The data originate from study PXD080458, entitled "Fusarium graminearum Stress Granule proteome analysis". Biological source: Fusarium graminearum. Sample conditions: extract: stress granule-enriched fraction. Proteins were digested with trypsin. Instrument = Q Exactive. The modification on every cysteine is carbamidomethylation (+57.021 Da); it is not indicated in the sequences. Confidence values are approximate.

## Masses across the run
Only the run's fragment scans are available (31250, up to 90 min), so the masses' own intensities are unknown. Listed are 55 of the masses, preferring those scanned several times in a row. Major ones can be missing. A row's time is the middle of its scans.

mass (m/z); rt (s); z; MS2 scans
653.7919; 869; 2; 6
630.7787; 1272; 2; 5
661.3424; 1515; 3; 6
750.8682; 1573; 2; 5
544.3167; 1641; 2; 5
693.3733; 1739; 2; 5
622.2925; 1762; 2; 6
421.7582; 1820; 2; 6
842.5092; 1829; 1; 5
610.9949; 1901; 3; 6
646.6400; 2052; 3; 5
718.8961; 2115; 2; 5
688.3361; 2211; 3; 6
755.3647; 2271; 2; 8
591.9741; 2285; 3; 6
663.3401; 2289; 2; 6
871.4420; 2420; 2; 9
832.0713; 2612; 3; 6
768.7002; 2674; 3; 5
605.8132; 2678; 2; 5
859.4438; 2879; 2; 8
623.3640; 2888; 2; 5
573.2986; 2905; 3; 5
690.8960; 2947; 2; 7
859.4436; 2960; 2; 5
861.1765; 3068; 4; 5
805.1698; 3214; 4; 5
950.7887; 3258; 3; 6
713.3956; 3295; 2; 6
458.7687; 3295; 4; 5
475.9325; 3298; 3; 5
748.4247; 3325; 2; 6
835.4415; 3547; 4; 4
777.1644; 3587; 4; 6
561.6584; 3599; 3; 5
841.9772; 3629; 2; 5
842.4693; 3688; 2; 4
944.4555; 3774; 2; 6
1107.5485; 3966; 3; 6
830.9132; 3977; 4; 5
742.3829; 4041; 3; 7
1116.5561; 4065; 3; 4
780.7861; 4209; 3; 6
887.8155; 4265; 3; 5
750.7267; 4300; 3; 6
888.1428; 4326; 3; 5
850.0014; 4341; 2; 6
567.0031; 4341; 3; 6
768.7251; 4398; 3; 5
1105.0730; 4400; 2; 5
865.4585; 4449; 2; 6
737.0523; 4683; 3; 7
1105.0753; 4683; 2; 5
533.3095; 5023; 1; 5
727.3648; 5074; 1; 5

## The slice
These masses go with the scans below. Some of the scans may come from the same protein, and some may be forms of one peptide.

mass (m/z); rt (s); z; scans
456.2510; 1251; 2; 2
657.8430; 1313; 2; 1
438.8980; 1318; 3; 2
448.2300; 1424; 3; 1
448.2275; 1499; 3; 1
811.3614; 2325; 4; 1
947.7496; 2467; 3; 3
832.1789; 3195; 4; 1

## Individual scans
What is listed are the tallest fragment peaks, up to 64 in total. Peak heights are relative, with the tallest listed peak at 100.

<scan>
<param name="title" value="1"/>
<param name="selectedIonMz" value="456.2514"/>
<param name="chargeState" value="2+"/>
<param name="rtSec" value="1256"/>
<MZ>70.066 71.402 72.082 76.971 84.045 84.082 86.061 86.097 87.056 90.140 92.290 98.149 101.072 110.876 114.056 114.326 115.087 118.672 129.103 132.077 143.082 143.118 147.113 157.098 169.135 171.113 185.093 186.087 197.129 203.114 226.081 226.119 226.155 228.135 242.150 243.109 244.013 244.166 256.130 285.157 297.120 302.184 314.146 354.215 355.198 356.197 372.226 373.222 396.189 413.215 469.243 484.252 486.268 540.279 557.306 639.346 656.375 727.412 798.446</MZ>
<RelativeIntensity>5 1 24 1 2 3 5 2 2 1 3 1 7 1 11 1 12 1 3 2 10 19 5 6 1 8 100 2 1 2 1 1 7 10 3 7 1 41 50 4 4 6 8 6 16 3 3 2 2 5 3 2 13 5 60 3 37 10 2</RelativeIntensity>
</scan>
Peak annotations: 147.113 is y1 +K; 244.166 is y2 +P; 372.226 is y3 +Q; 486.268 is y4 +N; 557.306 is y5 +A; 656.375 is y6 +V; 727.412 is y7 +A; 798.446 is y8 +A; 114.056 is b1 +[Acetyl]-A; 185.093 is b2 +A; 256.130 is b3 +A; 355.198 is b4 +V; 540.279 is b6 +AN; 129.103 is y1-18; 226.155 is y2-18; 354.215 is y3-18; 469.243 is y4-17; 639.346 is y6-17; 86.061 is a1; 157.098 is a2; 228.135 is a3; 115.087 is int. AA-28; 143.082 is int. AA; 143.118 is int. AV-28; 171.113 is int. AV; 186.087 is int. AN; 226.119 is int. QP; 242.150 is int. AAV; 243.109 is int. NQ; 285.157 is int. VAN; 314.146 is int. ANQ; 356.197 is int. AVAN; 413.215 is int. VANQ; 70.066 is immonium P; 72.082 is immonium V; 84.045 is immonium Q-17; 84.082 is immonium K-17; 87.056 is immonium N; 101.072 is immonium Q
Call: [Acetyl]-AAAVANQPK
Match probability: 0.99
From: Eukaryotic translation initiation factor 3 subunit G (TIF35, A0A2H3HAH5, Gibberella zeae)

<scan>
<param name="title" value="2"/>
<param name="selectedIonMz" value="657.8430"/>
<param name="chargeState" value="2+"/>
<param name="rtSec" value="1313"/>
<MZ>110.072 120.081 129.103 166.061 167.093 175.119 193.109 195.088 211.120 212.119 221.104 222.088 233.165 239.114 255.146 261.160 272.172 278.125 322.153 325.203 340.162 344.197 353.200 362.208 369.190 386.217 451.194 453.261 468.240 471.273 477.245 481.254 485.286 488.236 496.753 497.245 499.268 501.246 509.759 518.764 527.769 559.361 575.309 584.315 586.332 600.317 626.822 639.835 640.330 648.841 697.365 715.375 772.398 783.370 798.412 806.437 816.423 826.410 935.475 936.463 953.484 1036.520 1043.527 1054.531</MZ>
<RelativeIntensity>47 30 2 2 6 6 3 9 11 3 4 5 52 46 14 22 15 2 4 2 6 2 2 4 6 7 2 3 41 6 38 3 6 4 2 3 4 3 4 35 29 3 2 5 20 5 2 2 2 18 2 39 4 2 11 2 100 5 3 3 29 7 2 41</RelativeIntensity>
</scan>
Peak annotations: 175.119 is y1 +R; 272.172 is y2 +P; 386.217 is y3 +N; 485.286 is y4 +V; 586.332 is y5 +T; 715.375 is y6 +E; 816.423 is y7 +T; 953.484 is y8 +H; 477.245 is y8^2+; 1054.531 is y9 +T; 527.769 is y9^2+; 584.315 is y10^2+ +I; 261.160 is b2 +FI; 362.208 is b3 +T; 499.268 is b4 +H; 600.317 is b5 +T; 1043.527 is b9; 255.146 is y2-17; 369.190 is y3-17; 697.365 is y6-18; 798.412 is y7-18; 935.475 is y8-18; 936.463 is y8-17; 468.240 is y8-18^2+; 1036.520 is y9-18; 518.764 is y9-18^2+; 575.309 is y10-18^2+; 344.197 is b3-18; 481.254 is b4-18; 233.165 is a2; 471.273 is a4; 648.841 is parent-18^2+; 211.120 is int. TH-28; 221.104 is int. TH-18; 239.114 is int. TH; 322.153 is int. THT-18; 340.162 is int. THT; 110.072 is immonium H; 120.081 is immonium F
Call: FITHTETVNPR
Match probability: 0.99
From: Eukaryotic translation initiation factor 3 subunit G (TIF35, A0A2H3HAH5, Gibberella zeae)

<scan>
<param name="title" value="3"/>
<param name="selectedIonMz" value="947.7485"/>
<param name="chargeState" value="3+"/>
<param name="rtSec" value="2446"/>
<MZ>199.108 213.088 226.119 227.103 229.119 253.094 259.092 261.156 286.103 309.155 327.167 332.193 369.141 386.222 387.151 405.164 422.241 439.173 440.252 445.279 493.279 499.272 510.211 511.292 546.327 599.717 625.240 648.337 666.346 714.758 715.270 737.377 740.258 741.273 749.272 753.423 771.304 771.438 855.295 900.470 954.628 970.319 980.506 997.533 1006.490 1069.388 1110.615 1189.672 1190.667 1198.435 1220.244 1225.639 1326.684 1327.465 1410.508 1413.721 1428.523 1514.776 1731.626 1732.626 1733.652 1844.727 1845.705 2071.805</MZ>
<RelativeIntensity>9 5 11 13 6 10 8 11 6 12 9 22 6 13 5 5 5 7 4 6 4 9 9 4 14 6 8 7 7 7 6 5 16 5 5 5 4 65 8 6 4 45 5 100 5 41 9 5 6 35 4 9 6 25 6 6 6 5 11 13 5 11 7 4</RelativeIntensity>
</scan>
Peak annotations: 261.156 is y2 +NK; 332.193 is y3 +A; 445.279 is y4 +I; 546.327 is y5 +T; 771.438 is y7 +PQ; 386.222 is y7^2+; 900.470 is y8 +E; 997.533 is y9 +P; 499.272 is y9^2+; 1110.615 is y10 +L; 1225.639 is y11 +D; 1326.684 is y12 +T; 1413.721 is y13 +S; 1514.776 is y14 +T; 253.094 is b2 +HD; 439.173 is b3 +W; 510.211 is b4 +A; 625.240 is b5 +D; 740.258 is b6 +D; 855.295 is b7 +D; 970.319 is b8 +D; 1069.388 is b9 +V; 1198.435 is b10 +E; 599.717 is b10^2+; 1327.465 is b11 +E; 1428.523 is b12 +T; 714.758 is b12^2+; 1731.626 is b15 +STD; 1844.727 is b16 +L; 753.423 is y7-18; 980.506 is y9-17; 1410.508 is b12-18; 749.272 is b13-18^2+; 199.108 is int. PE-28; 226.119 is int. PQ; 227.103 is int. PE; 229.119 is int. VE; 259.092 is int. EE; 309.155 is int. PQT-18; 327.167 is int. PQT; 405.164 is int. TSTD; 440.252 is int. PQTI; 511.292 is int. PQTIA; 666.346 is int. PEPQTI; 1732.626 is b15 isotope
Call: HDWADDDDVEETSTDLPEPQTIANK
Match probability: 0.99
From: Eukaryotic translation initiation factor 3 subunit G (TIF35, A0A2H3HAH5, Gibberella zeae)

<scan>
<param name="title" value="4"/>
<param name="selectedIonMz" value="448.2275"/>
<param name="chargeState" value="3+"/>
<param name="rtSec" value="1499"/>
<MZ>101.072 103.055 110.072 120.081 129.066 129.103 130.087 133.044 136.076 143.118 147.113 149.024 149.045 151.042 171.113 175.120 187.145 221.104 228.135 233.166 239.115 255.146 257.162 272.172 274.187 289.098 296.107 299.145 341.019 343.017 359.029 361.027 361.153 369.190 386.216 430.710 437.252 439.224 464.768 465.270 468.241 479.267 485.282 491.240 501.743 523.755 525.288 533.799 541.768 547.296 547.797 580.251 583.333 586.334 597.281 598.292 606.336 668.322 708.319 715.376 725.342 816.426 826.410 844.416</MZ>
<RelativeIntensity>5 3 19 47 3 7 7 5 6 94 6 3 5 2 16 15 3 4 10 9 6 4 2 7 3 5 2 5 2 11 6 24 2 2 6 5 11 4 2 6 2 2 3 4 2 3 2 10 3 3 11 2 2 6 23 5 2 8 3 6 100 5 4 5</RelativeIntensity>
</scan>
Peak annotations: 175.120 is y1 +R; 272.172 is y2 +P; 386.216 is y3 +N; 485.282 is y4 +V; 586.334 is y5 +T; 715.376 is y6 +E; 844.416 is y7 +T[Formyl]; 491.240 is y8^2+ +H; 541.768 is y9^2+ +T; 255.146 is y2-17; 369.190 is y3-17; 826.410 is y7-18; 233.166 is a2; 110.072 is immonium H; 120.081 is immonium F
Call: FITHT[Formyl]ETVNPR
Match probability: 0.40
From: Eukaryotic translation initiation factor 3 subunit G (TIF35, A0A2H3HAH5, Gibberella zeae), if the peptide is right

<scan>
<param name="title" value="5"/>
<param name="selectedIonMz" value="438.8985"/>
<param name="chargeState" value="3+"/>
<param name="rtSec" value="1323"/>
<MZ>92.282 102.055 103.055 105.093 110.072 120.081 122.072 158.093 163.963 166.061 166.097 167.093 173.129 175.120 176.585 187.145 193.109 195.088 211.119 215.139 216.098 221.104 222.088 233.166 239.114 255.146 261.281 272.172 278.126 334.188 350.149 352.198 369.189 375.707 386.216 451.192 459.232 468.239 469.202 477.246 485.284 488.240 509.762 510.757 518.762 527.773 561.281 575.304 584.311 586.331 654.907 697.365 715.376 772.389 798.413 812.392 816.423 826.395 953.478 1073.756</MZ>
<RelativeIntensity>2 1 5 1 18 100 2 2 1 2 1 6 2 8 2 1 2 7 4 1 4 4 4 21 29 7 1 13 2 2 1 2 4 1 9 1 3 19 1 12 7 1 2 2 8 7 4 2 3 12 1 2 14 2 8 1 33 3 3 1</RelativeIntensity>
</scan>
Same neutral mass as scan 2, in a different charge state and at about the same time. Recurring here: that scan's y4, y5, y6, y7, y8, y8^2+, y9^2+ and y10^2+.
Peak annotations: 175.120 is y1 +R; 272.172 is y2 +P; 386.216 is y3 +N; 485.284 is y4 +V; 586.331 is y5 +T; 715.376 is y6 +E; 816.423 is y7 +T; 953.478 is y8 +H; 477.246 is y8^2+; 527.773 is y9^2+ +T; 584.311 is y10^2+ +I; 158.093 is y1-17; 255.146 is y2-17; 369.189 is y3-17; 697.365 is y6-18; 798.413 is y7-18; 468.239 is y8-18^2+; 518.762 is y9-18^2+; 575.304 is y10-18^2+; 812.392 is b7-18; 233.166 is a2; 187.145 is int. IT-28; 211.119 is int. TH-28; 215.139 is int. IT; 221.104 is int. TH-18; 239.114 is int. TH; 334.188 is int. ITH-18; 352.198 is int. ITH; 469.202 is int. THTE; 102.055 is immonium E; 110.072 is immonium H; 120.081 is immonium F
Call: FITHTETVNPR
Match probability: 0.99
From: Eukaryotic translation initiation factor 3 subunit G (TIF35, A0A2H3HAH5, Gibberella zeae)

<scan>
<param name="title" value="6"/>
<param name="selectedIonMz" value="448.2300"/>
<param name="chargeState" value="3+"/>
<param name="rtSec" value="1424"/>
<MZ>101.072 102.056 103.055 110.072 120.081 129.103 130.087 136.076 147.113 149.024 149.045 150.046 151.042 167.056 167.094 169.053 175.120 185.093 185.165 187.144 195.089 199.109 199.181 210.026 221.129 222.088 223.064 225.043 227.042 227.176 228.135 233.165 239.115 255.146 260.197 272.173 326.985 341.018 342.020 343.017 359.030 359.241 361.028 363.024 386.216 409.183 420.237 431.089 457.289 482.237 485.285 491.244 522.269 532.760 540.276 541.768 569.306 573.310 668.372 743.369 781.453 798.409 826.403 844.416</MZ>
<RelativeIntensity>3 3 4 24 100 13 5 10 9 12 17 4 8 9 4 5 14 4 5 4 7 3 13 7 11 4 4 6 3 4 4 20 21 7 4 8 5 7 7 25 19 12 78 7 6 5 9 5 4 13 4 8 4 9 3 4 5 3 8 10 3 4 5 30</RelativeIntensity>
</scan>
Against scan 5, this peptide measures about 27.99 Da heavier. Shared peaks include scan 5's y1, y2, y3 and y4. Shifted by that mass, divided by the ion's charge: scan 5's y6 to 743.369, y7 to 844.416, y8^2+ to 491.244, y9^2+ to 541.768.
Peak annotations: 175.120 is y1 +R; 272.173 is y2 +P; 386.216 is y3 +N; 485.285 is y4 +V; 743.369 is y6 +ET[Formyl]; 844.416 is y7 +T; 491.244 is y8^2+ +H; 541.768 is y9^2+ +T; 255.146 is y2-17; 826.403 is y7-18; 482.237 is y8-18^2+; 532.760 is y9-18^2+; 233.165 is a2; 102.056 is immonium E; 110.072 is immonium H; 120.081 is immonium F
Call: FITHTET[Formyl]VNPR
Match probability: 0.75
Alternative assignments: FITHT[Formyl]ETVNPR (confidence 0.10)
The doubt is over which residue is modified.
From: Eukaryotic translation initiation factor 3 subunit G (TIF35, A0A2H3HAH5, Gibberella zeae)

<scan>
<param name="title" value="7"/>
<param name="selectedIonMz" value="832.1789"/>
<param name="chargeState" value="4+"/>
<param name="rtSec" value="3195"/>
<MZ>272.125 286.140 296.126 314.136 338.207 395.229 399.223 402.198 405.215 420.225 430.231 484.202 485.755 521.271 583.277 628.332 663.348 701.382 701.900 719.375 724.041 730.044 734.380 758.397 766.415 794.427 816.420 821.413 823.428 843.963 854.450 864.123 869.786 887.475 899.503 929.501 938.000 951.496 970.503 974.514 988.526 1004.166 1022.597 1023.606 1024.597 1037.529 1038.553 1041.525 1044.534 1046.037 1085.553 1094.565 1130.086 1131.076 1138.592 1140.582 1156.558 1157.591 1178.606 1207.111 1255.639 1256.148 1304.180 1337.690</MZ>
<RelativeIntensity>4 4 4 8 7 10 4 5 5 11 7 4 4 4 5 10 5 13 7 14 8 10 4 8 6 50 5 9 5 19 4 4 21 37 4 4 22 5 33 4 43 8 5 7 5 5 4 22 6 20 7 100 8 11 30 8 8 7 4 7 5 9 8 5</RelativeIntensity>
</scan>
Peak annotations: 758.397 is y6; 794.427 is y13^2+; 843.963 is y14^2+ +V; 887.475 is y15^2+ +S; 938.000 is y16^2+ +T; 988.526 is y17^2+ +T; 1046.037 is y18^2+ +D; 1094.565 is y19^2+ +P; 730.044 is y19^3+; 1130.086 is y20^2+ +A; 1178.606 is y21^2+ +P; 1207.111 is y22^2+ +G; 1255.639 is y23^2+ +P; 1304.180 is y24^2+ +P; 869.786 is y24^3+; 974.514 is y27^3+ +AKD; 405.215 is b4; 719.375 is b7 +AKD; 816.420 is b8 +P; 970.503 is b10 +PG; 485.755 is b10^2+; 1138.592 is b12 +PA; 1044.534 is y8-17; 1037.529 is y18-17^2+; 1085.553 is y19-18^2+; 286.140 is int. VGE; 296.126 is int. PDT-18; 314.136 is int. PDT; 402.198 is int. SAKD; 420.225 is int. PPGPA; 583.277 is int. PAPDTT; 1256.148 is y23^2+ isotope
Call: FGLSAKDPPGPAPDTTSVGENIIFRPSVNWR
Match probability: 0.99
From: Eukaryotic translation initiation factor 3 subunit G (TIF35, A0A2H3HAH5, Gibberella zeae)

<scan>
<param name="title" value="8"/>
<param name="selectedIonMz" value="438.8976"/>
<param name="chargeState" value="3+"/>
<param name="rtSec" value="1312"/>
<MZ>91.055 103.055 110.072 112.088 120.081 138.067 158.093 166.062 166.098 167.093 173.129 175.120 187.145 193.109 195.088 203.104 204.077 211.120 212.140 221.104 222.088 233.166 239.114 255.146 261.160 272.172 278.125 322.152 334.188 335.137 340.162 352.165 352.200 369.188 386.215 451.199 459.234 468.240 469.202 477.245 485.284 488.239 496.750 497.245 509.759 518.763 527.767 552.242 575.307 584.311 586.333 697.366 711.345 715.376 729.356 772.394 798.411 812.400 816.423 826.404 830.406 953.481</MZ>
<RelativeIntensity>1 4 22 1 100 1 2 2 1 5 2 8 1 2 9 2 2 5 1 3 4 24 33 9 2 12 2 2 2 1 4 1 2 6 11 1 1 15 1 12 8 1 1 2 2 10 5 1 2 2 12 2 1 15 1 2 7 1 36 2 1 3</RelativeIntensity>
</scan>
Same neutral mass as scan 2, in a different charge state and at about the same time. Shared peaks include scan 2's y4, y5, y6, y7, y8, y8^2+, y9^2+ and y10^2+.
Peak annotations: 175.120 is y1 +R; 272.172 is y2 +P; 386.215 is y3 +N; 485.284 is y4 +V; 586.333 is y5 +T; 715.376 is y6 +E; 816.423 is y7 +T; 953.481 is y8 +H; 477.245 is y8^2+; 527.767 is y9^2+ +T; 584.311 is y10^2+ +I; 261.160 is b2 +FI; 729.356 is b6; 830.406 is b7 +T; 158.093 is y1-17; 255.146 is y2-17; 369.188 is y3-17; 697.366 is y6-18; 798.411 is y7-18; 468.240 is y8-18^2+; 518.763 is y9-18^2+; 575.307 is y10-18^2+; 711.345 is b6-18; 812.400 is b7-18; 233.166 is a2; 211.120 is int. TH-28; 221.104 is int. TH-18; 239.114 is int. TH; 322.152 is int. THT-18; 334.188 is int. ITH-18; 340.162 is int. THT; 352.200 is int. ITH; 469.202 is int. THTE; 110.072 is immonium H; 112.088 is immonium R-17; 120.081 is immonium F
Call: FITHTETVNPR
Match probability: 0.99
From: Eukaryotic translation initiation factor 3 subunit G (TIF35, A0A2H3HAH5, Gibberella zeae)

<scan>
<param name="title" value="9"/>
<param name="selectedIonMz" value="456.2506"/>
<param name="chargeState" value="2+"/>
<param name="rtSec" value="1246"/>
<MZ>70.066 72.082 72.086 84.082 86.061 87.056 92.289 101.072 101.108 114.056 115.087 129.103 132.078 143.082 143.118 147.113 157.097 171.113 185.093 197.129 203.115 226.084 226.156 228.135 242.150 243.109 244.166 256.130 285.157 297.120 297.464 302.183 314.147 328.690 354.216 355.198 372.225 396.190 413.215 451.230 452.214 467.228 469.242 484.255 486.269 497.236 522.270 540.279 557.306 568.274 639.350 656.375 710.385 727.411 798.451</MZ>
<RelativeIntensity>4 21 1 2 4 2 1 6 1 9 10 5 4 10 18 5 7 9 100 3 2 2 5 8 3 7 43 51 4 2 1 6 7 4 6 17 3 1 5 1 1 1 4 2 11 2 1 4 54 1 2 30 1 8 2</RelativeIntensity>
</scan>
The same precursor as scan 1 and at about the same time. Shared peaks include scan 1's y1, y2, y3, y4, y5, y6, y7 and y8.
Peak annotations: 147.113 is y1 +K; 244.166 is y2 +P; 372.225 is y3 +Q; 486.269 is y4 +N; 557.306 is y5 +A; 656.375 is y6 +V; 328.690 is y6^2+; 727.411 is y7 +A; 798.451 is y8 +A; 114.056 is b1 +[Acetyl]-A; 185.093 is b2 +A; 256.130 is b3 +A; 355.198 is b4 +V; 540.279 is b6 +AN; 129.103 is y1-18; 226.156 is y2-18; 354.216 is y3-18; 469.242 is y4-17; 639.350 is y6-17; 710.385 is y7-17; 522.270 is b6-18; 86.061 is a1; 157.097 is a2; 228.135 is a3; 115.087 is int. AA-28; 143.082 is int. AA; 143.118 is int. AV-28; 171.113 is int. AV; 242.150 is int. AAV; 243.109 is int. NQ; 285.157 is int. VAN; 314.147 is int. ANQ; 413.215 is int. VANQ; 70.066 is immonium P; 72.082 is immonium V; 84.082 is immonium K-17; 87.056 is immonium N; 101.072 is immonium Q; 101.108 is immonium K
Call: [Acetyl]-AAAVANQPK
Match probability: 0.99
From: Eukaryotic translation initiation factor 3 subunit G (TIF35, A0A2H3HAH5, Gibberella zeae)

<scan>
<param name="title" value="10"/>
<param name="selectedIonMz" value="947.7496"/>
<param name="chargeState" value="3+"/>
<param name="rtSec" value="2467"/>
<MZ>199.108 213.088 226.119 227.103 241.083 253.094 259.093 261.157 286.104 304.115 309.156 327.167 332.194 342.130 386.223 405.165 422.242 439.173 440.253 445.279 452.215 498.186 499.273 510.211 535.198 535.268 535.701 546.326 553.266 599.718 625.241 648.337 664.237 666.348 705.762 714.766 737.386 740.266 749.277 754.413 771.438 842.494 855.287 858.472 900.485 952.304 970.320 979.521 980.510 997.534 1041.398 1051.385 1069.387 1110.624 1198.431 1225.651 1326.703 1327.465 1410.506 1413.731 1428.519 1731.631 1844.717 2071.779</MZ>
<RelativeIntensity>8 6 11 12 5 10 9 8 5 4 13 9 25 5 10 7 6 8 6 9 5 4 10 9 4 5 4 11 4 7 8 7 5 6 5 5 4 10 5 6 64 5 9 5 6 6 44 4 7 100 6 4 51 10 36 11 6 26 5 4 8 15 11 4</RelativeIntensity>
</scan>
The same precursor as scan 3 and at about the same time. Shared peaks include scan 3's y7^2+, y8, y9, y9^2+, y10, y11, y12 and y13.
Peak annotations: 261.157 is y2 +NK; 332.194 is y3 +A; 445.279 is y4 +I; 546.326 is y5 +T; 771.438 is y7 +PQ; 386.223 is y7^2+; 900.485 is y8 +E; 997.534 is y9 +P; 499.273 is y9^2+; 1110.624 is y10 +L; 1225.651 is y11 +D; 1326.703 is y12 +T; 1413.731 is y13 +S; 253.094 is b2 +HD; 439.173 is b3 +W; 510.211 is b4 +A; 625.241 is b5 +D; 740.266 is b6 +D; 855.287 is b7 +D; 970.320 is b8 +D; 1069.387 is b9 +V; 535.198 is b9^2+; 1198.431 is b10 +E; 599.718 is b10^2+; 1327.465 is b11 +E; 664.237 is b11^2+; 1428.519 is b12 +T; 714.766 is b12^2+; 1731.631 is b15 +STD; 1844.717 is b16 +L; 754.413 is y7-17; 979.521 is y9-18; 980.510 is y9-17; 304.115 is b5-18^2+; 952.304 is b8-18; 1051.385 is b9-18; 1410.506 is b12-18; 705.762 is b12-18^2+; 749.277 is b13-18^2+; 1041.398 is a9; 199.108 is int. PE-28; 226.119 is int. PQ; 227.103 is int. PE; 241.083 is int. EE-18; 259.093 is int. EE; 309.156 is int. PQT-18; 327.167 is int. PQT; 405.165 is int. TSTD; 440.253 is int. PQTI; 452.215 is int. PEPQ; 553.266 is int. PEPQT; 666.348 is int. PEPQTI; 535.701 is b9^2+ isotope
Call: HDWADDDDVEETSTDLPEPQTIANK
Match probability: 0.99
From: Eukaryotic translation initiation factor 3 subunit G (TIF35, A0A2H3HAH5, Gibberella zeae)

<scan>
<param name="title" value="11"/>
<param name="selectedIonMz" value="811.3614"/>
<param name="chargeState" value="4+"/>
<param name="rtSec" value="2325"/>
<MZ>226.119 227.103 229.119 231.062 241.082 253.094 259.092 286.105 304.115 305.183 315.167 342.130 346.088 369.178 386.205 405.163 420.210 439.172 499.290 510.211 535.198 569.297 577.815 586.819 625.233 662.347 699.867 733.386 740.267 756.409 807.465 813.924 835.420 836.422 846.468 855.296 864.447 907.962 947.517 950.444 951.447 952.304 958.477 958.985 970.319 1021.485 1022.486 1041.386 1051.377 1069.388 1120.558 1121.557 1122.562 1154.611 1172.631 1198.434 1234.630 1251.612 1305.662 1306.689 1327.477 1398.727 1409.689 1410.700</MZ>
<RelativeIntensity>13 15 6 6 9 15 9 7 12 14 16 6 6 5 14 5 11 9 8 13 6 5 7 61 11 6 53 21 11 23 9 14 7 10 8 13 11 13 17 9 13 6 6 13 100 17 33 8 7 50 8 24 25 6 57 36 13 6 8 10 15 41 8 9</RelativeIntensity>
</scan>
Against scan 10, the neutral mass is about 401.19 Da heavier. Recurring here: scan 10's b5, b6, b7, b8, b9, b9^2+, b10 and b11. Shifted by that mass: that scan's y2 to 662.347 (y6 here), y3 to 733.386 (y7 here), y4 to 846.468 (y8 here), y5 to 947.517 (y9 here), y7 to 1172.631 (y11 here).
Peak annotations: 305.183 is y3 +GTK; 420.210 is y4 +D; 662.347 is y6 +NK; 733.386 is y7 +A; 846.468 is y8 +I; 947.517 is y9 +T; 1172.631 is y11 +PQ; 586.819 is y11^2+; 1398.727 is y13 +PE; 699.867 is y13^2+; 756.409 is y14^2+ +L; 813.924 is y15^2+ +D; 864.447 is y16^2+ +T; 907.962 is y17^2+ +S; 253.094 is b2 +HD; 439.172 is b3 +W; 510.211 is b4 +A; 625.233 is b5 +D; 740.267 is b6 +D; 855.296 is b7 +D; 970.319 is b8 +D; 1069.388 is b9 +V; 535.198 is b9^2+; 1198.434 is b10 +E; 1327.477 is b11 +E; 1154.611 is y11-18; 577.815 is y11-18^2+; 304.115 is b5-18^2+; 952.304 is b8-18; 1051.377 is b9-18; 226.119 is int. PQ; 227.103 is int. PE; 229.119 is int. VE; 231.062 is int. DD; 241.082 is int. EE-18; 259.092 is int. EE; 346.088 is int. DDD; 405.163 is int. TSTD
Call: HDWADDDDVEETSTDLPEPQTIANKDGTK
Match probability: 0.99
From: Eukaryotic translation initiation factor 3 subunit G (TIF35, A0A2H3HAH5, Gibberella zeae)
Probable co-eluting peptide: SNIALVADGASADSLSK, charge 2, m/z 809.92; its peaks: 315.167 is b3; 386.205 is b4; 499.290 is b5; 835.420 is y9; 950.444 is y10; 1021.485 is y11; 1120.558 is y12

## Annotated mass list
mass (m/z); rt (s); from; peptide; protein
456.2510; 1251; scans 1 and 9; [Acetyl]-AAAVANQPK; TIF35
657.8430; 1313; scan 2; FITHTETVNPR; TIF35
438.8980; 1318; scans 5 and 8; FITHTETVNPR; TIF35
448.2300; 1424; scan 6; FITHTET[Formyl]VNPR (site uncertain); TIF35
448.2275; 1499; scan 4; FITHT[Formyl]ETVNPR (only a guess); TIF35, if the peptide is right
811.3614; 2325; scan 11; HDWADDDDVEETSTDLPEPQTIANKDGTK; TIF35
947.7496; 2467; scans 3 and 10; HDWADDDDVEETSTDLPEPQTIANK; TIF35
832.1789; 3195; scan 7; FGLSAKDPPGPAPDTTSVGENIIFRPSVNWR; TIF35

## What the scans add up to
- Scans 1, 2, 3, 5, 6, 7, 8, 9, 10 and 11: 5 peptides of Eukaryotic translation initiation factor 3 subunit G (TIF35, A0A2H3HAH5, Gibberella zeae). These scans cover residues 2-39, 61-71 and 81-111 of its 293 residues. Scan 4 may belong here too.